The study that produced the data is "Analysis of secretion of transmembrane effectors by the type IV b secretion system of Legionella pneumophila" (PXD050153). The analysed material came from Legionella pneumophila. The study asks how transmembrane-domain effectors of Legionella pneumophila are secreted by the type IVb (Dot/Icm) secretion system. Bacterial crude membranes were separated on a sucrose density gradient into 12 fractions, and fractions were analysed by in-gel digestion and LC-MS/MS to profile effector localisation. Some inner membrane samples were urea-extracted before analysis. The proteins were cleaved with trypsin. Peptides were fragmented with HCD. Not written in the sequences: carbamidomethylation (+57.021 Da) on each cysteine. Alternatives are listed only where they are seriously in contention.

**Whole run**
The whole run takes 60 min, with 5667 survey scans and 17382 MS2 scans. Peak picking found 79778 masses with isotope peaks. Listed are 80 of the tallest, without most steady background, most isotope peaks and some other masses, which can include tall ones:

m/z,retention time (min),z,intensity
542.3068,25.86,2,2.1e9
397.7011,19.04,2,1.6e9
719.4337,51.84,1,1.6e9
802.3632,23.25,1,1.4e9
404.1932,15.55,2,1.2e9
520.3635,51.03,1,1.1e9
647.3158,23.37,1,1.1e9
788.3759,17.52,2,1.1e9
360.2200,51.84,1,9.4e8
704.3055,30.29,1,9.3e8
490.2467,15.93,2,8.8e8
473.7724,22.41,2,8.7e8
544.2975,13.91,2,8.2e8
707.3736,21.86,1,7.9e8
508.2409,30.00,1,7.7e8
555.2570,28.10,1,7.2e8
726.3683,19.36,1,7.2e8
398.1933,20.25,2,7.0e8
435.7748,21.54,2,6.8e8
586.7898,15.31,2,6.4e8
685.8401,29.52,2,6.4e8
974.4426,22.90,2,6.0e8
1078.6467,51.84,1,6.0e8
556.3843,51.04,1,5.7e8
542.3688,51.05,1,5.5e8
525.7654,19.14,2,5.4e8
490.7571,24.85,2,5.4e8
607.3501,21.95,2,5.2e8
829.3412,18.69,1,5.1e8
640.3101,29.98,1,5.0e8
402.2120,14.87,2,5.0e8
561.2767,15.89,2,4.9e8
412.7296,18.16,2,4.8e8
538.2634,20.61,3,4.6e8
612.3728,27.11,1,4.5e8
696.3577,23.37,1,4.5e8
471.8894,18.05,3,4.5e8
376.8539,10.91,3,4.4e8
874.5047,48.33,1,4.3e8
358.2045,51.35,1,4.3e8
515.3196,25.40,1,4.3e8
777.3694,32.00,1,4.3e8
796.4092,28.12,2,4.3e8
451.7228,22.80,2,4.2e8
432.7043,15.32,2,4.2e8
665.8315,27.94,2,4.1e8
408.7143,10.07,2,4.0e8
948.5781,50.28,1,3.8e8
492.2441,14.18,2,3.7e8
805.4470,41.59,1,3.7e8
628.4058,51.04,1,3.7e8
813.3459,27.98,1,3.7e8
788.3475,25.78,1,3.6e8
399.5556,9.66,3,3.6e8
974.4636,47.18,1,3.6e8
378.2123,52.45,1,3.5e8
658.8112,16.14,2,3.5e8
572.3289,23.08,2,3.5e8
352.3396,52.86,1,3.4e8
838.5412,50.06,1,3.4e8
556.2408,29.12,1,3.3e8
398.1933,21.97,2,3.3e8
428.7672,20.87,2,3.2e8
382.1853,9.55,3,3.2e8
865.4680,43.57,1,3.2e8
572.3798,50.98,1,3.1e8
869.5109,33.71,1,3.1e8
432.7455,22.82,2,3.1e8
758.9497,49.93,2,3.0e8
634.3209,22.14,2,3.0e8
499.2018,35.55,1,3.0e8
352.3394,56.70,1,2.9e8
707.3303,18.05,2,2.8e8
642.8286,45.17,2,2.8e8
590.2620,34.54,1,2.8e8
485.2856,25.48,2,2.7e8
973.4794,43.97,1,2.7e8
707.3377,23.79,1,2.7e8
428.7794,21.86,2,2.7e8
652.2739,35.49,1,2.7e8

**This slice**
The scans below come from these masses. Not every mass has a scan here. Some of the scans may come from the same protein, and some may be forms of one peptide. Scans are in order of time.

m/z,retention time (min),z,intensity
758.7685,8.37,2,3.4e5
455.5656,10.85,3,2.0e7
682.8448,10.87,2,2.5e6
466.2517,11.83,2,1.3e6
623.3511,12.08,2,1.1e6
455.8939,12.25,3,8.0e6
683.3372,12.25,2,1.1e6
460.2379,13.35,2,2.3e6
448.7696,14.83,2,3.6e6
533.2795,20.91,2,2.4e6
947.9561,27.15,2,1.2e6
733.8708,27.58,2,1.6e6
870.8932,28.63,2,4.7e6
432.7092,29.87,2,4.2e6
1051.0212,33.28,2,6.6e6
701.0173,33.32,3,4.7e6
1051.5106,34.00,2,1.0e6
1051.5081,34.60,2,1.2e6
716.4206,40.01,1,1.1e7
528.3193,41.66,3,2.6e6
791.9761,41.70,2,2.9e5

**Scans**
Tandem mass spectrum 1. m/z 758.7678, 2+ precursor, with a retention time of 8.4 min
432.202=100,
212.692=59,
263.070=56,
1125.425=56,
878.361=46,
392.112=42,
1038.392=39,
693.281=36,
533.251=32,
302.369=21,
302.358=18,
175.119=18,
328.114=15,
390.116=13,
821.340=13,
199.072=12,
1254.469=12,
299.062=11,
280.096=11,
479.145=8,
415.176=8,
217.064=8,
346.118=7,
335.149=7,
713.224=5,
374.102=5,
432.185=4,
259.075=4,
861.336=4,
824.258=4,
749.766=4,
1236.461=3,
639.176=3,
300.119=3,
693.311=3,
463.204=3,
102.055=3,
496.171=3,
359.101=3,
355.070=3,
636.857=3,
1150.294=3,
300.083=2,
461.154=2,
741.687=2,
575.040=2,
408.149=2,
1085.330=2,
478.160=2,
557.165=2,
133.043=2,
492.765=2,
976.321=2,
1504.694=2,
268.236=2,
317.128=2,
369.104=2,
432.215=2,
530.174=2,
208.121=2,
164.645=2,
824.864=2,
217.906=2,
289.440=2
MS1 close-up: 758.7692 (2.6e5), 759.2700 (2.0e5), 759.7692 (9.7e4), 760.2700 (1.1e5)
First choice: M[Oxidation]DESCGQCTPCR
Conf.: near certain
From: NADH-quinone oxidoreductase subunit F (nuoF, A0AAN5PGK9)
Assigned peaks:
432.202=100 = y3,
212.692=59 = ?,
263.070=56 = b2,
1125.425=56 = y9,
878.361=46 = y7,
392.112=42 = b3,
1038.392=39 = y8,
693.281=36 = y5,
533.251=32 = y4,
302.369=21 = ?,
302.358=18 = ?,
175.119=18 = y1,
328.114=15 = b3-CH4SO,
390.116=13 = ?,
821.340=13 = y6,
199.072=12 = b2-CH4SO,
1254.469=12 = y10,
299.062=11 = ?,
280.096=11 = ?,
479.145=8 = b4,
415.176=8 = y3-NH3,
217.064=8 = ?,
346.118=7 = internal-CGQ,
335.149=7 = y2,
713.224=5 = ?,
374.102=5 = b3-H2O,
432.185=4 = ?,
259.075=4 = ?,
861.336=4 = y7-NH3,
824.258=4 = b7,
749.766=4 = parent-H2O++,
1236.461=3 = y10-H2O,
639.176=3 = b5,
300.119=3 = ?,
693.311=3 = ?,
463.204=3 = ?,
102.055=3 = immonium E,
496.171=3 = ?,
359.101=3 = ?,
355.070=3 = ?,
636.857=3 = ?,
1150.294=3 = ?,
300.083=2 = ?,
461.154=2 = ?,
741.687=2 = ?,
575.040=2 = ?,
408.149=2 = ?,
1085.330=2 = b9,
478.160=2 = ?,
557.165=2 = ?,
133.043=2 = immonium C(cam),
492.765=2 = ?,
976.321=2 = ?,
1504.694=2 = ?,
268.236=2 = ?,
317.128=2 = ?,
369.104=2 = ?,
432.215=2 = ?,
530.174=2 = ?,
208.121=2 = ?,
164.645=2 = ?,
824.864=2 = ?,
217.906=2 = ?,
289.440=2 = ?

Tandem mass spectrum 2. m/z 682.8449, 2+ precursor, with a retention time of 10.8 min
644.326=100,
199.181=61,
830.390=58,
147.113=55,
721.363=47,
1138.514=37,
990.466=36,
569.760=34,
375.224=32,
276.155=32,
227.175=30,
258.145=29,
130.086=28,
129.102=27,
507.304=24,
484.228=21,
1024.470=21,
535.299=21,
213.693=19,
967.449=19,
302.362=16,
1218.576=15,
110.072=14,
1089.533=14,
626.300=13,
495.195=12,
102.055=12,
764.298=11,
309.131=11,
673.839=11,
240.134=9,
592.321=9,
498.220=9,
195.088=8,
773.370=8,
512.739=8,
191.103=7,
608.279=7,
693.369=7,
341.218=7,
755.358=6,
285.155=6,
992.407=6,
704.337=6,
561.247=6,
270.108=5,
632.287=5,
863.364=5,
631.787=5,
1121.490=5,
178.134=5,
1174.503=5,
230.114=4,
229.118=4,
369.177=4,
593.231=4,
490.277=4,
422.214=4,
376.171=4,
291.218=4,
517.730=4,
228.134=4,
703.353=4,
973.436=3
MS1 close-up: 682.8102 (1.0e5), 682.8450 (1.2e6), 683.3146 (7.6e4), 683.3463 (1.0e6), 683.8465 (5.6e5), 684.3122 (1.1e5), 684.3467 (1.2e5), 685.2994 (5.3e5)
First choice: IINGHGEPGDVEK
Conf.: near certain
From: NADH-quinone oxidoreductase subunit F (nuoF, A0AAN5PGK9)
Assigned peaks:
644.326=100 = y6,
199.181=61 = a2,
830.390=58 = y8,
147.113=55 = y1,
721.363=47 = b7,
1138.514=37 = y11,
990.466=36 = b10,
569.760=34 = y11++,
375.224=32 = y3,
276.155=32 = y2,
227.175=30 = b2,
258.145=29 = y2-H2O,
130.086=28 = y1-NH3,
129.102=27 = y1-H2O,
507.304=24 = a5,
484.228=21 = y9++,
1024.470=21 = y10,
535.299=21 = b5,
213.693=19 = ?,
967.449=19 = y9,
302.362=16 = ?,
1218.576=15 = b12,
110.072=14 = immonium H,
1089.533=14 = b11,
626.300=13 = y12++,
495.195=12 = ?,
102.055=12 = immonium E,
764.298=11 = ?,
309.131=11 = internal-NGH,
673.839=11 = parent-H2O++,
240.134=9 = ?,
592.321=9 = b6,
498.220=9 = internal-PGDVE,
195.088=8 = internal-GH,
773.370=8 = y7,
512.739=8 = y10++,
191.103=7 = ?,
608.279=7 = ?,
693.369=7 = a7,
341.218=7 = b3,
755.358=6 = y7-H2O,
285.155=6 = internal-ING,
992.407=6 = ?,
704.337=6 = b7-NH3,
561.247=6 = y11-NH3++,
270.108=5 = internal-PGD,
632.287=5 = ?,
863.364=5 = ?,
631.787=5 = ?,
1121.490=5 = y11-NH3,
178.134=5 = ?,
1174.503=5 = ?,
230.114=4 = ?,
229.118=4 = internal-VE,
369.177=4 = internal-PGDV,
593.231=4 = ?,
490.277=4 = ?,
422.214=4 = internal-INGH,
376.171=4 = ?,
291.218=4 = ?,
517.730=4 = ?,
228.134=4 = internal-IN,
703.353=4 = b7-H2O,
973.436=3 = b10-NH3

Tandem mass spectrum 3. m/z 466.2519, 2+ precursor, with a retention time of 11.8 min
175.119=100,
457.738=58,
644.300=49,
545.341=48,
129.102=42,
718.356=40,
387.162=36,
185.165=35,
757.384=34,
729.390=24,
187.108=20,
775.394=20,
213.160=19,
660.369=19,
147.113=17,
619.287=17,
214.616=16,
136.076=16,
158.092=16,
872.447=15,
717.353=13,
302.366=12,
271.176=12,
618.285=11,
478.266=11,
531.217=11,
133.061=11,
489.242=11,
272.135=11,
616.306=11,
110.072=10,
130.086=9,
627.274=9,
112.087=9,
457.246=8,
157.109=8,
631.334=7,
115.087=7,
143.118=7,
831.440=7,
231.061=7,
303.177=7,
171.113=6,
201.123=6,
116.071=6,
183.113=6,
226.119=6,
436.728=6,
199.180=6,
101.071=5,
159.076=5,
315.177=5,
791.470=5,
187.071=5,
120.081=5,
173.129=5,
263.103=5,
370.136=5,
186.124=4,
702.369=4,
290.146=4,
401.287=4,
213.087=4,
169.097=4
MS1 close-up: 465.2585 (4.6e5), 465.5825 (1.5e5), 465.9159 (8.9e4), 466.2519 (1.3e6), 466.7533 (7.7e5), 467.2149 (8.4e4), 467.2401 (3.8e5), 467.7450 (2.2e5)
First choice: RDDGSLIR
Conf.: near certain
From: Large ribosomal subunit protein uL14 (rplN, Q5ZYN3)
Assigned peaks:
175.119=100 = y1,
457.738=58 = parent-NH3++,
644.300=49 = b6,
545.341=48 = y5,
129.102=42 = ?,
718.356=40 = ?,
387.162=36 = b3,
185.165=35 = ?,
757.384=34 = b7,
729.390=24 = a7,
187.108=20 = ?,
775.394=20 = y7,
213.160=19 = ?,
660.369=19 = y6,
147.113=17 = ?,
619.287=17 = ?,
214.616=16 = ?,
136.076=16 = ?,
158.092=16 = y1-NH3,
872.447=15 = ?,
717.353=13 = ?,
302.366=12 = ?,
271.176=12 = y2-NH3,
618.285=11 = ?,
478.266=11 = ?,
531.217=11 = b5,
133.061=11 = ?,
489.242=11 = ?,
272.135=11 = b2,
616.306=11 = a6,
110.072=10 = ?,
130.086=9 = ?,
627.274=9 = b6-NH3,
112.087=9 = immonium R-NH3,
457.246=8 = parent-H2O++,
157.109=8 = y1-H2O,
631.334=7 = ?,
115.087=7 = ?,
143.118=7 = ?,
831.440=7 = ?,
231.061=7 = internal-DD,
303.177=7 = ?,
171.113=6 = ?,
201.123=6 = internal-SL,
116.071=6 = ?,
183.113=6 = internal-SL-H2O,
226.119=6 = ?,
436.728=6 = ?,
199.180=6 = ?,
101.071=5 = ?,
159.076=5 = ?,
315.177=5 = ?,
791.470=5 = ?,
187.071=5 = ?,
120.081=5 = ?,
173.129=5 = internal-SL-CO,
263.103=5 = ?,
370.136=5 = b3-NH3,
186.124=4 = ?,
702.369=4 = ?,
290.146=4 = ?,
401.287=4 = y3,
213.087=4 = ?,
169.097=4 = ?

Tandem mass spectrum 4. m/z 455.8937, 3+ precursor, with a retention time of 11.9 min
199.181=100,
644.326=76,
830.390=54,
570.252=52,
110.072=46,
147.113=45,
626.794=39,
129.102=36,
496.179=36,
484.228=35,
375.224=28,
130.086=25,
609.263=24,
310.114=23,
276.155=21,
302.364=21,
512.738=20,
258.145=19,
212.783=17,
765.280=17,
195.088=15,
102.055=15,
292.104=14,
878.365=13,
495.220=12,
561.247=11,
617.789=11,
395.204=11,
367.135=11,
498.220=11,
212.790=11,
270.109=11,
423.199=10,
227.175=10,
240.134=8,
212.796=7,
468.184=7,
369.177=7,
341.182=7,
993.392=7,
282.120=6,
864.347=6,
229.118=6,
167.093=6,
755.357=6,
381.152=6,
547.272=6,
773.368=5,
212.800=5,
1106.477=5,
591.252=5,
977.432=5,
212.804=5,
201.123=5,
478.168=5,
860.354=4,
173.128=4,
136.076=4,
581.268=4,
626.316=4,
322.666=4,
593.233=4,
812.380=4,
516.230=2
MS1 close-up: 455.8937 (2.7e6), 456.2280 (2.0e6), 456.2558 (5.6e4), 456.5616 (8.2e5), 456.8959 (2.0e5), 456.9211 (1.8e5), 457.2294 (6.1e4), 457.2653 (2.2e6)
Compared with scan 2, the neutral mass is about 0.98 Da heavier. Shared peaks include scan 2's y1, y2, y3, y6, y7, y8, y9++ and y10++. Shifted by that mass, divided by the ion's charge: scan 2's y11++ to 570.252, y12++ to 626.794.
First choice: IIN[Deamidated]GHGEPGDVEK
Conf.: near certain
From: NADH-quinone oxidoreductase subunit F (nuoF, A0AAN5PGK9)
Assigned peaks:
199.181=100 = a2,
644.326=76 = y6,
830.390=54 = y8,
570.252=52 = y11++,
110.072=46 = immonium H,
147.113=45 = y1,
626.794=39 = y12++,
129.102=36 = y1-H2O,
496.179=36 = ?,
484.228=35 = y9++,
375.224=28 = y3,
130.086=25 = y1-NH3,
609.263=24 = ?,
310.114=23 = internal-N[Deamidated]GH,
276.155=21 = y2,
302.364=21 = ?,
512.738=20 = y10++,
258.145=19 = y2-H2O,
212.783=17 = ?,
765.280=17 = ?,
195.088=15 = internal-GH,
102.055=15 = immonium E,
292.104=14 = ?,
878.365=13 = ?,
495.220=12 = ?,
561.247=11 = y11-H2O++,
617.789=11 = y12-H2O++,
395.204=11 = ?,
367.135=11 = internal-N[Deamidated]GHG,
498.220=11 = internal-PGDVE,
212.790=11 = ?,
270.109=11 = internal-PGD,
423.199=10 = internal-IN[Deamidated]GH,
227.175=10 = b2,
240.134=8 = ?,
212.796=7 = ?,
468.184=7 = ?,
369.177=7 = internal-PGDV,
341.182=7 = ?,
993.392=7 = ?,
282.120=6 = ?,
864.347=6 = ?,
229.118=6 = internal-IN[Deamidated],
167.093=6 = internal-GH-CO,
755.357=6 = y7-H2O,
381.152=6 = internal-GHGE,
547.272=6 = y5,
773.368=5 = y7,
212.800=5 = ?,
1106.477=5 = ?,
591.252=5 = ?,
977.432=5 = ?,
212.804=5 = ?,
201.123=5 = internal-IN[Deamidated]-CO,
478.168=5 = ?,
860.354=4 = ?,
173.128=4 = ?,
136.076=4 = ?,
581.268=4 = ?,
626.316=4 = y6-H2O,
322.666=4 = y6++,
593.233=4 = ?,
812.380=4 = y8-H2O,
516.230=2 = ?

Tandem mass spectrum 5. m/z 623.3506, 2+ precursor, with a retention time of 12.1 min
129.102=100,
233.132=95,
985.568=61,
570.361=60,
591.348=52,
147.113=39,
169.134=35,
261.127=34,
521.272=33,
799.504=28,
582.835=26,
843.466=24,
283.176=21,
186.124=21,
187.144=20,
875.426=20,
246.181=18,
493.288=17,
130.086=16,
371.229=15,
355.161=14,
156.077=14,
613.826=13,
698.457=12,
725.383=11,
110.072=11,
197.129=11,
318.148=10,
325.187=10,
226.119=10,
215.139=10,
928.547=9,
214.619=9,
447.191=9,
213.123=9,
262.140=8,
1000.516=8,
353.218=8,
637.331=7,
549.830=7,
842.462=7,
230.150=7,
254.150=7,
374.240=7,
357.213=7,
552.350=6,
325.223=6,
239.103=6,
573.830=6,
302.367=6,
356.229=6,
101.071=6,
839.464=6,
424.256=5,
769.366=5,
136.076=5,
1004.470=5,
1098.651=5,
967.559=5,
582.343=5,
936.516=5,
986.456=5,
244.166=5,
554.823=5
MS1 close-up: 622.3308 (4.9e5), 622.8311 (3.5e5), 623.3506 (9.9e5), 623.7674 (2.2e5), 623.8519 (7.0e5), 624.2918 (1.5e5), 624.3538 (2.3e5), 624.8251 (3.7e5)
First choice: M[Oxidation]LGETKPVQVK
Conf.: near certain
From: Iron-sulfur cluster carrier protein (apbC, A0A2S6F6H7)
Assigned peaks:
129.102=100 = y1-H2O,
233.132=95 = a2,
985.568=61 = y9,
570.361=60 = y5,
591.348=52 = parent-CH4SO++,
147.113=39 = y1,
169.134=35 = ?,
261.127=34 = b2,
521.272=33 = ?,
799.504=28 = y7,
582.835=26 = ?,
843.466=24 = ?,
283.176=21 = ?,
186.124=21 = ?,
187.144=20 = ?,
875.426=20 = ?,
246.181=18 = y2,
493.288=17 = y9++,
130.086=16 = y1-NH3,
371.229=15 = ?,
355.161=14 = ?,
156.077=14 = ?,
613.826=13 = ?,
698.457=12 = y6,
725.383=11 = ?,
110.072=11 = ?,
197.129=11 = b2-CH4SO,
318.148=10 = b3,
325.187=10 = internal-PVQ,
226.119=10 = ?,
215.139=10 = ?,
928.547=9 = y8,
214.619=9 = ?,
447.191=9 = b4,
213.123=9 = ?,
262.140=8 = ?,
1000.516=8 = b9,
353.218=8 = ?,
637.331=7 = ?,
549.830=7 = y10++,
842.462=7 = ?,
230.150=7 = internal-TK,
254.150=7 = b3-CH4SO,
374.240=7 = y3,
357.213=7 = y3-NH3,
552.350=6 = ?,
325.223=6 = internal-KPV,
239.103=6 = ?,
573.830=6 = ?,
302.367=6 = ?,
356.229=6 = y3-H2O,
101.071=6 = immonium Q,
839.464=6 = ?,
424.256=5 = internal-PVQV,
769.366=5 = ?,
136.076=5 = ?,
1004.470=5 = ?,
1098.651=5 = y10,
967.559=5 = y9-H2O,
582.343=5 = ?,
936.516=5 = b9-CH4SO,
986.456=5 = ?,
244.166=5 = ?,
554.823=5 = ?

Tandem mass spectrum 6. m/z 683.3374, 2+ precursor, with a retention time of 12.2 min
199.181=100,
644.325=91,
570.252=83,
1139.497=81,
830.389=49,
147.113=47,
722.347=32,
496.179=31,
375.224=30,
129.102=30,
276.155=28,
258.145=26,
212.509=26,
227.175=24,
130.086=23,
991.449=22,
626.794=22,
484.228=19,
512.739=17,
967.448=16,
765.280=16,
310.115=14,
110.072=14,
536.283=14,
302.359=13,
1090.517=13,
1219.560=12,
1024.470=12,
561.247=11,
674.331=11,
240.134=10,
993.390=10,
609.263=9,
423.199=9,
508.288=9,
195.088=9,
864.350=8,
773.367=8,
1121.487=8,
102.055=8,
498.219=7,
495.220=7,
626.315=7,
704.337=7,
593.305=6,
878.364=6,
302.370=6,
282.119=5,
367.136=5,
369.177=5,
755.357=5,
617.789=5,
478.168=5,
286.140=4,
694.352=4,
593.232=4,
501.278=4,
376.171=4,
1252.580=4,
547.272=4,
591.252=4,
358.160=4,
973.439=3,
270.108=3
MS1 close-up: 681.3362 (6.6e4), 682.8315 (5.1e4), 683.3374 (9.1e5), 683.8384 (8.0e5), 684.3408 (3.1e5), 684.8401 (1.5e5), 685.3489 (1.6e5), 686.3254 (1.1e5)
The same neutral mass as scan 4, in a different charge state and at about the same time. Recurring here: that scan's y5, y6, y7, y8, y9++, y10++, y11++ and y12++.
First choice: IIN[Deamidated]GHGEPGDVEK
Conf.: near certain
From: NADH-quinone oxidoreductase subunit F (nuoF, A0AAN5PGK9)
Assigned peaks:
199.181=100 = a2,
644.325=91 = y6,
570.252=83 = y11++,
1139.497=81 = y11,
830.389=49 = y8,
147.113=47 = y1,
722.347=32 = b7,
496.179=31 = ?,
375.224=30 = y3,
129.102=30 = y1-H2O,
276.155=28 = y2,
258.145=26 = y2-H2O,
212.509=26 = ?,
227.175=24 = b2,
130.086=23 = y1-NH3,
991.449=22 = b10,
626.794=22 = y12++,
484.228=19 = y9++,
512.739=17 = y10++,
967.448=16 = y9,
765.280=16 = ?,
310.115=14 = internal-N[Deamidated]GH,
110.072=14 = immonium H,
536.283=14 = b5,
302.359=13 = ?,
1090.517=13 = b11,
1219.560=12 = b12,
1024.470=12 = y10,
561.247=11 = y11-H2O++,
674.331=11 = parent-H2O++,
240.134=10 = ?,
993.390=10 = ?,
609.263=9 = ?,
423.199=9 = internal-IN[Deamidated]GH,
508.288=9 = a5,
195.088=9 = internal-GH,
864.350=8 = ?,
773.367=8 = y7,
1121.487=8 = y11-H2O,
102.055=8 = immonium E,
498.219=7 = internal-PGDVE,
495.220=7 = ?,
626.315=7 = y6-H2O,
704.337=7 = b7-H2O,
593.305=6 = b6,
878.364=6 = ?,
302.370=6 = ?,
282.119=5 = ?,
367.136=5 = internal-N[Deamidated]GHG,
369.177=5 = internal-PGDV,
755.357=5 = y7-H2O,
617.789=5 = y12-H2O++,
478.168=5 = ?,
286.140=4 = internal-IN[Deamidated]G,
694.352=4 = a7,
593.232=4 = ?,
501.278=4 = ?,
376.171=4 = ?,
1252.580=4 = y12,
547.272=4 = y5,
591.252=4 = ?,
358.160=4 = ?,
973.439=3 = b10-H2O,
270.108=3 = internal-PGD

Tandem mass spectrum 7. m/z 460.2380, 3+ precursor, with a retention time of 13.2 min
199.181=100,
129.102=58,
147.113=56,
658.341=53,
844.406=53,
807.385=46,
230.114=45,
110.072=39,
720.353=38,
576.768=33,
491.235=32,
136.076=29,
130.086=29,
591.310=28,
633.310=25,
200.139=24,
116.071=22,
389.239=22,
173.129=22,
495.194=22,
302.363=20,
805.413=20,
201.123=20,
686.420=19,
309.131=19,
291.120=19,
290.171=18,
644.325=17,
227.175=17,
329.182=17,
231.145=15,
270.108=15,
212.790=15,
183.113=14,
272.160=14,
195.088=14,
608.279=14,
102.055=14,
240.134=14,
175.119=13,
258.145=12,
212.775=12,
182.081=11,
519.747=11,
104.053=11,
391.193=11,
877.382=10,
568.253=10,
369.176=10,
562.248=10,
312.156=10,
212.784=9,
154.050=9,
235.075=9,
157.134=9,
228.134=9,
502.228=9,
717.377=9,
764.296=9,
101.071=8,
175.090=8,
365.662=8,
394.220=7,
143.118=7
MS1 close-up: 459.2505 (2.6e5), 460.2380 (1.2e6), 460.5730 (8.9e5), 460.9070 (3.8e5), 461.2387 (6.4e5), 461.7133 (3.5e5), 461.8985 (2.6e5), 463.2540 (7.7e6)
Compared with scan 2, the neutral mass is about 14.02 Da heavier. The peaks in common include scan 2's b2 and y1. Moved by the same mass, divided by the ion's charge: scan 2's y2 to 290.171, y3 to 389.239, y6 to 658.341, y8 to 844.406, y9++ to 491.235.
First choice: IINGHGEPGDVE[Methyl]K
Conf.: very likely
From: NADH-quinone oxidoreductase subunit F (nuoF, A0AAN5PGK9)
Assigned peaks:
199.181=100 = a2,
129.102=58 = y1-H2O,
147.113=56 = y1,
658.341=53 = y6,
844.406=53 = y8,
807.385=46 = ?,
230.114=45 = ?,
110.072=39 = immonium H,
720.353=38 = ?,
576.768=33 = y11++,
491.235=32 = y9++,
136.076=29 = ?,
130.086=29 = y1-NH3,
591.310=28 = ?,
633.310=25 = y12++,
200.139=24 = ?,
116.071=22 = ?,
389.239=22 = y3,
173.129=22 = ?,
495.194=22 = ?,
302.363=20 = ?,
805.413=20 = ?,
201.123=20 = ?,
686.420=19 = ?,
309.131=19 = internal-NGH,
291.120=19 = ?,
290.171=18 = y2,
644.325=17 = ?,
227.175=17 = b2,
329.182=17 = ?,
231.145=15 = ?,
270.108=15 = internal-PGD,
212.790=15 = ?,
183.113=14 = ?,
272.160=14 = y2-H2O,
195.088=14 = ?,
608.279=14 = ?,
102.055=14 = immonium E,
240.134=14 = ?,
175.119=13 = ?,
258.145=12 = ?,
212.775=12 = ?,
182.081=11 = ?,
519.747=11 = y10++,
104.053=11 = ?,
391.193=11 = ?,
877.382=10 = ?,
568.253=10 = y11-NH3++,
369.176=10 = internal-PGDV,
562.248=10 = ?,
312.156=10 = ?,
212.784=9 = ?,
154.050=9 = ?,
235.075=9 = ?,
157.134=9 = ?,
228.134=9 = ?,
502.228=9 = ?,
717.377=9 = ?,
764.296=9 = ?,
101.071=8 = ?,
175.090=8 = ?,
365.662=8 = ?,
394.220=7 = ?,
143.118=7 = ?

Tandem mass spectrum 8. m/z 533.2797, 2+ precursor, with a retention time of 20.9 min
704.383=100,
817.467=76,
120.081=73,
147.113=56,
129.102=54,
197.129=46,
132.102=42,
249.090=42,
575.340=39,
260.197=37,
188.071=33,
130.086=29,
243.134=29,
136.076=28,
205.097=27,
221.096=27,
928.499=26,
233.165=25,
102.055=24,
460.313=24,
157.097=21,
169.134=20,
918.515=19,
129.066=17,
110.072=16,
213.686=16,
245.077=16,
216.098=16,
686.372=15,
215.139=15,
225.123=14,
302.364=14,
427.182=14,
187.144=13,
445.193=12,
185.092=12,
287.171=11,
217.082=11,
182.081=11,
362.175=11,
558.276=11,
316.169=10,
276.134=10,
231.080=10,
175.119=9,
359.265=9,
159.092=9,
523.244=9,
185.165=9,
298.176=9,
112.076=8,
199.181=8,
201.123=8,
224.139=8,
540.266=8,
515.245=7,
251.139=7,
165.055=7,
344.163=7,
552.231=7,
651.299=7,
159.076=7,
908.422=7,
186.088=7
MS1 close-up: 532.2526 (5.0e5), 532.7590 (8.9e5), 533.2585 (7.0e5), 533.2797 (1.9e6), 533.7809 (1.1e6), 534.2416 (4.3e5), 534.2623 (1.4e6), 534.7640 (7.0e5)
First choice: M[Oxidation]TIEDTVIK
Conf.: near certain
From: Iron-sulfur cluster carrier protein (apbC, A0A2S6F6H7)
Assigned peaks:
704.383=100 = y6,
817.467=76 = y7,
120.081=73 = ?,
147.113=56 = y1,
129.102=54 = y1-H2O,
197.129=46 = ?,
132.102=42 = ?,
249.090=42 = b2,
575.340=39 = y5,
260.197=37 = y2,
188.071=33 = ?,
130.086=29 = y1-NH3,
243.134=29 = ?,
136.076=28 = ?,
205.097=27 = ?,
221.096=27 = a2,
928.499=26 = ?,
233.165=25 = ?,
102.055=24 = immonium E,
460.313=24 = y4,
157.097=21 = ?,
169.134=20 = ?,
918.515=19 = y8,
129.066=17 = ?,
110.072=16 = ?,
213.686=16 = ?,
245.077=16 = ?,
216.098=16 = ?,
686.372=15 = y6-H2O,
215.139=15 = ?,
225.123=14 = ?,
302.364=14 = ?,
427.182=14 = ?,
187.144=13 = ?,
445.193=12 = internal-EDTV,
185.092=12 = b2-CH4SO,
287.171=11 = ?,
217.082=11 = ?,
182.081=11 = ?,
362.175=11 = b3,
558.276=11 = ?,
316.169=10 = ?,
276.134=10 = ?,
231.080=10 = b2-H2O,
175.119=9 = ?,
359.265=9 = y3,
159.092=9 = ?,
523.244=9 = ?,
185.165=9 = ?,
298.176=9 = b3-CH4SO,
112.076=8 = ?,
199.181=8 = ?,
201.123=8 = ?,
224.139=8 = ?,
540.266=8 = ?,
515.245=7 = ?,
251.139=7 = ?,
165.055=7 = ?,
344.163=7 = b3-H2O,
552.231=7 = ?,
651.299=7 = ?,
159.076=7 = ?,
908.422=7 = ?,
186.088=7 = ?

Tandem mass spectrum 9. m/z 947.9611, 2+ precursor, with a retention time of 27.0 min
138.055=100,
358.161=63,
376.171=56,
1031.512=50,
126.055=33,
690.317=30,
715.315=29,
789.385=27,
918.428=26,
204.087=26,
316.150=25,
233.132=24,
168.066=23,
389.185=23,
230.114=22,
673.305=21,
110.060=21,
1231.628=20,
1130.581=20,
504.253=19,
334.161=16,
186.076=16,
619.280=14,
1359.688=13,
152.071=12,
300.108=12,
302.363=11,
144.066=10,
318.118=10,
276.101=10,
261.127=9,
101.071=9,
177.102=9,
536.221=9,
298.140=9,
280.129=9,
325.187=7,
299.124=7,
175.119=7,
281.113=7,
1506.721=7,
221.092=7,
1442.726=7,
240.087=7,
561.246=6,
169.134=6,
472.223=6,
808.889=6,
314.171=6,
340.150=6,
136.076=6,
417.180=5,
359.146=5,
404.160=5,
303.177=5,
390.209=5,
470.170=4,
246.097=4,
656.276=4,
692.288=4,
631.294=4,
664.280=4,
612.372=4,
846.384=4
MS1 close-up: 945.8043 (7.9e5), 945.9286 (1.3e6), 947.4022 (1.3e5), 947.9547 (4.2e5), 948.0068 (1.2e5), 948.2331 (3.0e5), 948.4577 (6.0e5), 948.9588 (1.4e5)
First choice: M[Oxidation]IQM[Oxidation]QTVLEVADNSGAR
Conf.: very likely
From: Large ribosomal subunit protein uL14 (rplN, Q5ZYN3)
Assigned peaks:
138.055=100 = ?,
358.161=63 = ?,
376.171=56 = ?,
1031.512=50 = y10,
126.055=33 = ?,
690.317=30 = y7,
715.315=29 = ?,
789.385=27 = y8,
918.428=26 = y9,
204.087=26 = ?,
316.150=25 = ?,
233.132=24 = a2,
168.066=23 = ?,
389.185=23 = b3,
230.114=22 = ?,
673.305=21 = ?,
110.060=21 = ?,
1231.628=20 = y12,
1130.581=20 = y11,
504.253=19 = y5,
334.161=16 = ?,
186.076=16 = ?,
619.280=14 = y6,
1359.688=13 = y13,
152.071=12 = ?,
300.108=12 = ?,
302.363=11 = ?,
144.066=10 = ?,
318.118=10 = ?,
276.101=10 = ?,
261.127=9 = b2,
101.071=9 = immonium Q,
177.102=9 = ?,
536.221=9 = b4,
298.140=9 = ?,
280.129=9 = ?,
325.187=7 = b3-CH4SO,
299.124=7 = ?,
175.119=7 = y1,
281.113=7 = ?,
1506.721=7 = y14,
221.092=7 = ?,
1442.726=7 = y14-CH4SO,
240.087=7 = ?,
561.246=6 = ?,
169.134=6 = ?,
472.223=6 = b4-CH4SO,
808.889=6 = y15-H2O++,
314.171=6 = ?,
340.150=6 = ?,
136.076=6 = ?,
417.180=5 = ?,
359.146=5 = ?,
404.160=5 = internal-QM[Oxidation]Q,
303.177=5 = y3,
390.209=5 = y4,
470.170=4 = ?,
246.097=4 = ?,
656.276=4 = ?,
692.288=4 = ?,
631.294=4 = ?,
664.280=4 = b5,
612.372=4 = ?,
846.384=4 = b7-H2O

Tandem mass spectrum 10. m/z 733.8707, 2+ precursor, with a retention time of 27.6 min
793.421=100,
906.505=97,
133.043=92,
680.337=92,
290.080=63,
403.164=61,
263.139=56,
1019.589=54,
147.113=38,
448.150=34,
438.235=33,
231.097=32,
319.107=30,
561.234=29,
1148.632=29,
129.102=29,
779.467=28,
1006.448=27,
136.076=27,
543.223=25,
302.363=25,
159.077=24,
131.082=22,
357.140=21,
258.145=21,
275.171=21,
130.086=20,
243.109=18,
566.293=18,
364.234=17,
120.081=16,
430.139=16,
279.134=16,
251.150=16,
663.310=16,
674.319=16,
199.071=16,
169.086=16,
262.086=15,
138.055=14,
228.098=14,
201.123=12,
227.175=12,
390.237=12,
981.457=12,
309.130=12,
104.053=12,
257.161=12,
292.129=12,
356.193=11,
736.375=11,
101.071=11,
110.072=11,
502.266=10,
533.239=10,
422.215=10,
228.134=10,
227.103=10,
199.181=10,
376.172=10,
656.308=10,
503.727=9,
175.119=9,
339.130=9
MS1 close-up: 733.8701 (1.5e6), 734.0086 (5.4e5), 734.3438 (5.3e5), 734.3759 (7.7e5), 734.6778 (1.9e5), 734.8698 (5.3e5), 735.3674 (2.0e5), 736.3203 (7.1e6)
First choice: SACELLINQYQK
Conf.: near certain
From: Alpha/beta fold hydrolase (JBJ86_04075, A0AAN5PGG6)
Assigned peaks:
793.421=100 = y6,
906.505=97 = y7,
133.043=92 = immonium C(cam),
680.337=92 = y5,
290.080=63 = internal-CE,
403.164=61 = internal-CEL,
263.139=56 = ?,
1019.589=54 = y8,
147.113=38 = y1,
448.150=34 = b4,
438.235=33 = y3,
231.097=32 = ?,
319.107=30 = b3,
561.234=29 = b5,
1148.632=29 = y9,
129.102=29 = y1-H2O,
779.467=28 = ?,
1006.448=27 = ?,
136.076=27 = immonium Y,
543.223=25 = b5-H2O,
302.363=25 = ?,
159.077=24 = b2,
131.082=22 = a2,
357.140=21 = ?,
258.145=21 = y2-NH3,
275.171=21 = y2,
130.086=20 = y1-NH3,
243.109=18 = internal-NQ,
566.293=18 = y4,
364.234=17 = ?,
120.081=16 = ?,
430.139=16 = b4-H2O,
279.134=16 = ?,
251.150=16 = ?,
663.310=16 = y5-NH3,
674.319=16 = b6,
199.071=16 = ?,
169.086=16 = ?,
262.086=15 = internal-CE-CO,
138.055=14 = ?,
228.098=14 = ?,
201.123=12 = ?,
227.175=12 = internal-LL,
390.237=12 = ?,
981.457=12 = ?,
309.130=12 = ?,
104.053=12 = ?,
257.161=12 = y2-H2O,
292.129=12 = internal-QY,
356.193=11 = internal-INQ,
736.375=11 = ?,
101.071=11 = immonium Q,
110.072=11 = ?,
502.266=10 = ?,
533.239=10 = a5,
422.215=10 = ?,
228.134=10 = internal-IN,
227.103=10 = ?,
199.181=10 = internal-LL-CO,
376.172=10 = ?,
656.308=10 = b6-H2O,
503.727=9 = ?,
175.119=9 = ?,
339.130=9 = ?

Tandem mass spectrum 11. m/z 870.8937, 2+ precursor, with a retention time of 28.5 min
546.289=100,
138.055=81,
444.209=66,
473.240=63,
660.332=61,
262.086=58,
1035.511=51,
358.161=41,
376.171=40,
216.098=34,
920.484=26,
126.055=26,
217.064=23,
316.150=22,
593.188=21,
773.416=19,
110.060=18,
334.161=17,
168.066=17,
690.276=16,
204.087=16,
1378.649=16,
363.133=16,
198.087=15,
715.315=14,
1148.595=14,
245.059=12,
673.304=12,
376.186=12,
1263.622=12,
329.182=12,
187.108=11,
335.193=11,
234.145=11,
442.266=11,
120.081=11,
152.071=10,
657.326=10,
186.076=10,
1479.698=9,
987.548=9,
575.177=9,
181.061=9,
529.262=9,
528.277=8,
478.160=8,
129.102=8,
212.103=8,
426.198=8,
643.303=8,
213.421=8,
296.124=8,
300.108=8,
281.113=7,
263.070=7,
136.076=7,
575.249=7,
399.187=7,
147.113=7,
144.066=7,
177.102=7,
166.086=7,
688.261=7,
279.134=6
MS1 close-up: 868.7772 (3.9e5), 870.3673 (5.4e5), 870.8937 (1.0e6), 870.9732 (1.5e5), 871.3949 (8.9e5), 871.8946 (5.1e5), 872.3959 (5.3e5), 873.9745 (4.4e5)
First choice: M[Oxidation]NTDDIDFINPNTSK
Conf.: near certain
From: Transmembrane protein (JBJ86_12135, A0AAN5PI78)
Assigned peaks:
546.289=100 = y5,
138.055=81 = ?,
444.209=66 = ?,
473.240=63 = ?,
660.332=61 = y6,
262.086=58 = b2,
1035.511=51 = y9,
358.161=41 = ?,
376.171=40 = ?,
216.098=34 = internal-NT,
920.484=26 = y8,
126.055=26 = ?,
217.064=23 = ?,
316.150=22 = ?,
593.188=21 = b5,
773.416=19 = y7,
110.060=18 = ?,
334.161=17 = ?,
168.066=17 = ?,
690.276=16 = ?,
204.087=16 = ?,
1378.649=16 = y12,
363.133=16 = b3,
198.087=15 = b2-CH4SO,
715.315=14 = ?,
1148.595=14 = y10,
245.059=12 = b2-NH3,
673.304=12 = ?,
376.186=12 = internal-IDF,
1263.622=12 = y11,
329.182=12 = ?,
187.108=11 = ?,
335.193=11 = y3,
234.145=11 = y2,
442.266=11 = ?,
120.081=11 = immonium F,
152.071=10 = ?,
657.326=10 = ?,
186.076=10 = ?,
1479.698=9 = y13,
987.548=9 = ?,
575.177=9 = b5-H2O,
181.061=9 = ?,
529.262=9 = y5-NH3,
528.277=8 = y5-H2O,
478.160=8 = b4,
129.102=8 = y1-H2O,
212.103=8 = internal-NP,
426.198=8 = ?,
643.303=8 = y6-NH3,
213.421=8 = ?,
296.124=8 = ?,
300.108=8 = ?,
281.113=7 = ?,
263.070=7 = ?,
136.076=7 = ?,
575.249=7 = ?,
399.187=7 = ?,
147.113=7 = y1,
144.066=7 = ?,
177.102=7 = ?,
166.086=7 = ?,
688.261=7 = b6-H2O,
279.134=6 = ?

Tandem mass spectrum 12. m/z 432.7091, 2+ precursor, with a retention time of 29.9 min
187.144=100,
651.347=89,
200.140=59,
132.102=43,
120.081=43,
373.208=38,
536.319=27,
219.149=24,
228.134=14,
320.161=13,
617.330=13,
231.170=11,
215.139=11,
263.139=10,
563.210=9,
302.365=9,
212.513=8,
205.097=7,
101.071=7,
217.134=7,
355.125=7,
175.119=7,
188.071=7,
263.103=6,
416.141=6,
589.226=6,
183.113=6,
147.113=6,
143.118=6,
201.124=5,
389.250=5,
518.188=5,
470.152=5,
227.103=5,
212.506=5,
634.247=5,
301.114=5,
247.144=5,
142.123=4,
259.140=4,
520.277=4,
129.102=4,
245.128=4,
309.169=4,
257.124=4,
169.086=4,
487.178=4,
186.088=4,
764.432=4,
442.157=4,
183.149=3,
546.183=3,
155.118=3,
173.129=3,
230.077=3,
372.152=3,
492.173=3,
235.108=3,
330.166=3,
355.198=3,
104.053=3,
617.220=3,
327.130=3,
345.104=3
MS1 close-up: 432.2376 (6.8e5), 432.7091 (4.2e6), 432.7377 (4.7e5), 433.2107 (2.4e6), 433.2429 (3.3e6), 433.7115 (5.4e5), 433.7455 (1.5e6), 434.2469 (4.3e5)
First choice: FDDNAAVL
Conf.: likely
From: Large ribosomal subunit protein uL14 (rplN, Q5ZYN3), if the peptide is right
Assigned peaks:
187.144=100 = ?,
651.347=89 = ?,
200.140=59 = ?,
132.102=43 = y1,
120.081=43 = immonium F,
373.208=38 = ?,
536.319=27 = ?,
219.149=24 = ?,
228.134=14 = ?,
320.161=13 = ?,
617.330=13 = ?,
231.170=11 = y2,
215.139=11 = ?,
263.139=10 = ?,
563.210=9 = b5,
302.365=9 = ?,
212.513=8 = ?,
205.097=7 = ?,
101.071=7 = ?,
217.134=7 = ?,
355.125=7 = ?,
175.119=7 = ?,
188.071=7 = ?,
263.103=6 = b2,
416.141=6 = ?,
589.226=6 = ?,
183.113=6 = ?,
147.113=6 = ?,
143.118=6 = ?,
201.124=5 = ?,
389.250=5 = ?,
518.188=5 = ?,
470.152=5 = ?,
227.103=5 = ?,
212.506=5 = ?,
634.247=5 = b6,
301.114=5 = ?,
247.144=5 = ?,
142.123=4 = ?,
259.140=4 = ?,
520.277=4 = ?,
129.102=4 = ?,
245.128=4 = ?,
309.169=4 = ?,
257.124=4 = ?,
169.086=4 = ?,
487.178=4 = ?,
186.088=4 = ?,
764.432=4 = ?,
442.157=4 = ?,
183.149=3 = ?,
546.183=3 = b5-NH3,
155.118=3 = ?,
173.129=3 = ?,
230.077=3 = ?,
372.152=3 = ?,
492.173=3 = b4,
235.108=3 = a2,
330.166=3 = ?,
355.198=3 = ?,
104.053=3 = ?,
617.220=3 = b6-NH3,
327.130=3 = ?,
345.104=3 = ?

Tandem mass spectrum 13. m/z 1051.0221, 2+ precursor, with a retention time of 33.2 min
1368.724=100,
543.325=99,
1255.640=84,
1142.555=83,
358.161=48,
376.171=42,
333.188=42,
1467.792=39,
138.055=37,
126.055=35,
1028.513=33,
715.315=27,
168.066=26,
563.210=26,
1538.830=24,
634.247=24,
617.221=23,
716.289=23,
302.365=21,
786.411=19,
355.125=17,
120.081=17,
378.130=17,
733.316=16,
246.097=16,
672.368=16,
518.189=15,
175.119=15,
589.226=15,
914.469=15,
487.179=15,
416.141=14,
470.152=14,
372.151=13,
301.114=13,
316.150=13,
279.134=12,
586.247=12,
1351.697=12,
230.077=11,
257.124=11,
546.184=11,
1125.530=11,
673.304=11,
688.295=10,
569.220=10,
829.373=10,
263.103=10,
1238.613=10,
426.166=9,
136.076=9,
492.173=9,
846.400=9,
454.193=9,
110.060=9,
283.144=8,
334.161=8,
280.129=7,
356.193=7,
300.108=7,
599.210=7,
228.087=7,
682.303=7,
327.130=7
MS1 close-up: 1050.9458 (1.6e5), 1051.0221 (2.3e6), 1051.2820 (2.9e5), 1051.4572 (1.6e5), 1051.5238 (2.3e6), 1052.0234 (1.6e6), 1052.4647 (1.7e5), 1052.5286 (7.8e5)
First choice: FDDNAAVLLNNQNEPIGTR
Conf.: near certain
From: Large ribosomal subunit protein uL14 (rplN, Q5ZYN3)
Assigned peaks:
1368.724=100 = y12,
543.325=99 = y5,
1255.640=84 = y11,
1142.555=83 = y10,
358.161=48 = ?,
376.171=42 = ?,
333.188=42 = y3,
1467.792=39 = y13,
138.055=37 = ?,
126.055=35 = ?,
1028.513=33 = y9,
715.315=27 = ?,
168.066=26 = ?,
563.210=26 = b5,
1538.830=24 = y14,
634.247=24 = b6,
617.221=23 = b6-NH3,
716.289=23 = b7-NH3,
302.365=21 = ?,
786.411=19 = y7,
355.125=17 = ?,
120.081=17 = immonium F,
378.130=17 = b3,
733.316=16 = b7,
246.097=16 = ?,
672.368=16 = y6,
518.189=15 = ?,
175.119=15 = y1,
589.226=15 = ?,
914.469=15 = y8,
487.179=15 = ?,
416.141=14 = internal-DDNA,
470.152=14 = ?,
372.151=13 = internal-QNE,
301.114=13 = internal-DNA,
316.150=13 = ?,
279.134=12 = ?,
586.247=12 = ?,
1351.697=12 = y12-NH3,
230.077=11 = internal-DN,
257.124=11 = internal-NAA,
546.184=11 = b5-NH3,
1125.530=11 = y10-NH3,
673.304=11 = ?,
688.295=10 = ?,
569.220=10 = ?,
829.373=10 = b8-NH3,
263.103=10 = b2,
1238.613=10 = y11-NH3,
426.166=9 = ?,
136.076=9 = ?,
492.173=9 = b4,
846.400=9 = b8,
454.193=9 = ?,
110.060=9 = ?,
283.144=8 = ?,
334.161=8 = ?,
280.129=7 = ?,
356.193=7 = internal-NAAV,
300.108=7 = ?,
599.210=7 = ?,
228.087=7 = ?,
682.303=7 = ?,
327.130=7 = ?

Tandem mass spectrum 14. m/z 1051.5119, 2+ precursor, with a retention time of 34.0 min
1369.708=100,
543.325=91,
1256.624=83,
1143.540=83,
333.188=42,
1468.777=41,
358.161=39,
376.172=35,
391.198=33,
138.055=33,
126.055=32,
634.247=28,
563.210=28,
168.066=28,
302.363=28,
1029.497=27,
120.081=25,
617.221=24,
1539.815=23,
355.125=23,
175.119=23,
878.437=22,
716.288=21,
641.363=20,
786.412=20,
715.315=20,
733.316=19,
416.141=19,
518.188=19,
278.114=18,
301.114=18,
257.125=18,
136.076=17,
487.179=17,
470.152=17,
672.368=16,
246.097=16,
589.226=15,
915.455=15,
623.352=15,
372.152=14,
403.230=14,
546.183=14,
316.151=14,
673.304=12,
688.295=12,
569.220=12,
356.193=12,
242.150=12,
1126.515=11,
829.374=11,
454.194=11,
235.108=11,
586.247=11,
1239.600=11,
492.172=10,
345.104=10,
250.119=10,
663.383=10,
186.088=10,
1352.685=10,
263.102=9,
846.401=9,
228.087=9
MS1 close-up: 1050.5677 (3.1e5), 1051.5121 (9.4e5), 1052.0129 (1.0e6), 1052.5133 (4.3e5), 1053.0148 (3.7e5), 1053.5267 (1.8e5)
Compared with scan 13, this peptide measures about 0.98 Da heavier. Recurring here: scan 13's b6, b7, b8, y1, y3, y5, y6 and y7. Shifted by that mass: that scan's y8 to 915.455, y9 to 1029.497, y10 to 1143.540, y11 to 1256.624, y12 to 1369.708.
First choice: FDDNAAVLLNNQ[Deamidated]NEPIGTR
Conf.: very likely
From: Large ribosomal subunit protein uL14 (rplN, Q5ZYN3)
Assigned peaks:
1369.708=100 = y12,
543.325=91 = y5,
1256.624=83 = y11,
1143.540=83 = y10,
333.188=42 = y3,
1468.777=41 = y13,
358.161=39 = ?,
376.172=35 = ?,
391.198=33 = ?,
138.055=33 = ?,
126.055=32 = ?,
634.247=28 = b6,
563.210=28 = b5,
168.066=28 = ?,
302.363=28 = ?,
1029.497=27 = y9,
120.081=25 = immonium F,
617.221=24 = b6-NH3,
1539.815=23 = y14,
355.125=23 = ?,
175.119=23 = y1,
878.437=22 = ?,
716.288=21 = b7-NH3,
641.363=20 = ?,
786.412=20 = y7,
715.315=20 = ?,
733.316=19 = b7,
416.141=19 = internal-DDNA,
518.188=19 = ?,
278.114=18 = ?,
301.114=18 = internal-DNA,
257.125=18 = internal-NAA,
136.076=17 = ?,
487.179=17 = internal-NQ[Deamidated]NE,
470.152=17 = ?,
672.368=16 = y6,
246.097=16 = ?,
589.226=15 = ?,
915.455=15 = y8,
623.352=15 = ?,
372.152=14 = internal-DNAA,
403.230=14 = ?,
546.183=14 = b5-NH3,
316.151=14 = ?,
673.304=12 = ?,
688.295=12 = ?,
569.220=12 = ?,
356.193=12 = internal-NAAV,
242.150=12 = internal-AAV,
1126.515=11 = y10-NH3,
829.374=11 = b8-NH3,
454.194=11 = ?,
235.108=11 = a2,
586.247=11 = ?,
1239.600=11 = y11-NH3,
492.172=10 = b4,
345.104=10 = internal-DDN,
250.119=10 = ?,
663.383=10 = ?,
186.088=10 = internal-NA,
1352.685=10 = y12-NH3,
263.102=9 = b2,
846.401=9 = b8,
228.087=9 = ?

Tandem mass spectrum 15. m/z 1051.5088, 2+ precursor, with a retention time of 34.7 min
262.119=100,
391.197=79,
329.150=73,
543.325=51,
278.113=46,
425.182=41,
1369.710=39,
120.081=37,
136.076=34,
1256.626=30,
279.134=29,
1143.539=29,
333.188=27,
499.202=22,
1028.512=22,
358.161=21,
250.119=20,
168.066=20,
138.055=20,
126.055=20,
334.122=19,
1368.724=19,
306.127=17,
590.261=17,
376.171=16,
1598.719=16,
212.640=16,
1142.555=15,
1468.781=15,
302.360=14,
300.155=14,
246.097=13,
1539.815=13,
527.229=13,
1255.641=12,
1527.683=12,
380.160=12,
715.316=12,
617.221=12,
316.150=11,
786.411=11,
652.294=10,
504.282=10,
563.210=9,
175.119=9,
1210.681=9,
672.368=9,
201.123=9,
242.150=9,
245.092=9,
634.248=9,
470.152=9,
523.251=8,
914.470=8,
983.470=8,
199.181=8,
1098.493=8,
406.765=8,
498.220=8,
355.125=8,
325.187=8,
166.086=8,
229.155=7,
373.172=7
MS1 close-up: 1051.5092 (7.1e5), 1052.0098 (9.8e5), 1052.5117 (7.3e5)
Same precursor as scan 14. A modification may sit on another residue here, which would move the fragments between the two sites. The peaks in common include that scan's y5, y6, y7, y10, y11, y12, y13 and y14.
First choice: FDDNAAVLLN[Deamidated]NQNEPIGTR
Conf.: very likely
From: Large ribosomal subunit protein uL14 (rplN, Q5ZYN3)
Assigned peaks:
262.119=100 = ?,
391.197=79 = ?,
329.150=73 = ?,
543.325=51 = y5,
278.113=46 = ?,
425.182=41 = ?,
1369.710=39 = y12,
120.081=37 = immonium F,
136.076=34 = ?,
1256.626=30 = y11,
279.134=29 = ?,
1143.539=29 = y10,
333.188=27 = y3,
499.202=22 = ?,
1028.512=22 = y9,
358.161=21 = ?,
250.119=20 = ?,
168.066=20 = ?,
138.055=20 = ?,
126.055=20 = ?,
334.122=19 = ?,
1368.724=19 = ?,
306.127=17 = ?,
590.261=17 = ?,
376.171=16 = ?,
1598.719=16 = ?,
212.640=16 = ?,
1142.555=15 = ?,
1468.781=15 = y13,
302.360=14 = ?,
300.155=14 = ?,
246.097=13 = ?,
1539.815=13 = y14,
527.229=13 = ?,
1255.641=12 = ?,
1527.683=12 = ?,
380.160=12 = ?,
715.316=12 = ?,
617.221=12 = b6-NH3,
316.150=11 = ?,
786.411=11 = y7,
652.294=10 = ?,
504.282=10 = ?,
563.210=9 = b5,
175.119=9 = y1,
1210.681=9 = ?,
672.368=9 = y6,
201.123=9 = ?,
242.150=9 = internal-AAV,
245.092=9 = b2-H2O,
634.248=9 = b6,
470.152=9 = ?,
523.251=8 = ?,
914.470=8 = y8,
983.470=8 = ?,
199.181=8 = ?,
1098.493=8 = ?,
406.765=8 = ?,
498.220=8 = ?,
355.125=8 = ?,
325.187=8 = ?,
166.086=8 = ?,
229.155=7 = ?,
373.172=7 = ?

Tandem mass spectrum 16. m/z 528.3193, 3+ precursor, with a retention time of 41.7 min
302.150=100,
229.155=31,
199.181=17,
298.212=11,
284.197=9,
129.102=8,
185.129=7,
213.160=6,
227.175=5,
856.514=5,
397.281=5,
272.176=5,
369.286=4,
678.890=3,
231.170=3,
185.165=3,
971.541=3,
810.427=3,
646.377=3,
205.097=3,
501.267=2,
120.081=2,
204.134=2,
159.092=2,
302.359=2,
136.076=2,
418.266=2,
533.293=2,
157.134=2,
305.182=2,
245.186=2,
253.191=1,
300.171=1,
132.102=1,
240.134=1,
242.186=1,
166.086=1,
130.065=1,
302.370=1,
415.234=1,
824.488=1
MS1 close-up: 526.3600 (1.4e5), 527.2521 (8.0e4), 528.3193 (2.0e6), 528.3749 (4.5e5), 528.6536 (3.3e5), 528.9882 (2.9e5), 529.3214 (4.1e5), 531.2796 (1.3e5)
First choice: LIGSLKDPLLDLTGK
Conf.: near certain
From: Iron-sulfur cluster carrier protein (apbC, A0A2S6F6H7)
Assigned peaks:
302.150=100 = ?,
229.155=31 = ?,
199.181=17 = a2,
298.212=11 = ?,
284.197=9 = b3,
129.102=8 = y1-H2O,
185.129=7 = ?,
213.160=6 = ?,
227.175=5 = b2,
856.514=5 = y8,
397.281=5 = ?,
272.176=5 = ?,
369.286=4 = ?,
678.890=3 = y13++,
231.170=3 = ?,
185.165=3 = ?,
971.541=3 = y9,
810.427=3 = ?,
646.377=3 = y6,
205.097=3 = ?,
501.267=2 = ?,
120.081=2 = ?,
204.134=2 = y2,
159.092=2 = ?,
302.359=2 = ?,
136.076=2 = ?,
418.266=2 = y4,
533.293=2 = y5,
157.134=2 = ?,
305.182=2 = y3,
245.186=2 = ?,
253.191=1 = ?,
300.171=1 = ?,
132.102=1 = ?,
240.134=1 = ?,
242.186=1 = ?,
166.086=1 = ?,
130.065=1 = ?,
302.370=1 = ?,
415.234=1 = ?,
824.488=1 = b8

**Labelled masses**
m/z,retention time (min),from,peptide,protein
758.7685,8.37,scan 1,M[Oxidation]DESCGQCTPCR,nuoF
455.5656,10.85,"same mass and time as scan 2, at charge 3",IINGHGEPGDVEK,nuoF
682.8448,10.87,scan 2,IINGHGEPGDVEK,nuoF
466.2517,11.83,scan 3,RDDGSLIR,rplN
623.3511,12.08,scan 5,M[Oxidation]LGETKPVQVK,apbC
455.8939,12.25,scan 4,IIN[Deamidated]GHGEPGDVEK,nuoF
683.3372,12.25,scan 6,IIN[Deamidated]GHGEPGDVEK,nuoF
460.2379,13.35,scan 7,IINGHGEPGDVE[Methyl]K,nuoF
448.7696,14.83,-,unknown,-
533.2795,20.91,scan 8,M[Oxidation]TIEDTVIK,apbC
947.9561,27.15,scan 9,M[Oxidation]IQM[Oxidation]QTVLEVADNSGAR,rplN
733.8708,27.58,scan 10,SACELLINQYQK,Alpha/beta fold hydrolase (A0AAN5PGG6)
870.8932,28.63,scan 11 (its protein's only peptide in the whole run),M[Oxidation]NTDDIDFINPNTSK,Transmembrane protein (A0AAN5PI78) (rests on one peptide)
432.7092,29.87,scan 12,FDDNAAVL (uncertain),"rplN, if the peptide is right"
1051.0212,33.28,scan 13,FDDNAAVLLNNQNEPIGTR,rplN
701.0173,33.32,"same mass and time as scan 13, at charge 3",FDDNAAVLLNNQNEPIGTR,rplN
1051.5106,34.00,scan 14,FDDNAAVLLNNQ[Deamidated]NEPIGTR,rplN
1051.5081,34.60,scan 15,FDDNAAVLLN[Deamidated]NQNEPIGTR,rplN
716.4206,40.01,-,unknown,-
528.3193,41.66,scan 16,LIGSLKDPLLDLTGK,apbC
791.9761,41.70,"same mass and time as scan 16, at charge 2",LIGSLKDPLLDLTGK,apbC

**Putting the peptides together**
- Scans 1, 2, 4, 6 and 7: 2 peptides of NADH-quinone oxidoreductase subunit F (nuoF, A0AAN5PGK9). These scans cover residues 344-355 and 368-380 of its 428 residues.
- Scans 3, 9, 13, 14 and 15: 3 peptides of Large ribosomal subunit protein uL14 (rplN, Q5ZYN3). These scans cover residues 1-17 and 71-97 of its 121 residues. Scan 12 may belong here too.
- Scans 5, 8 and 16: 3 peptides of Iron-sulfur cluster carrier protein (apbC, A0A2S6F6H7). These scans cover residues 1-24 and 144-154 of its 357 residues.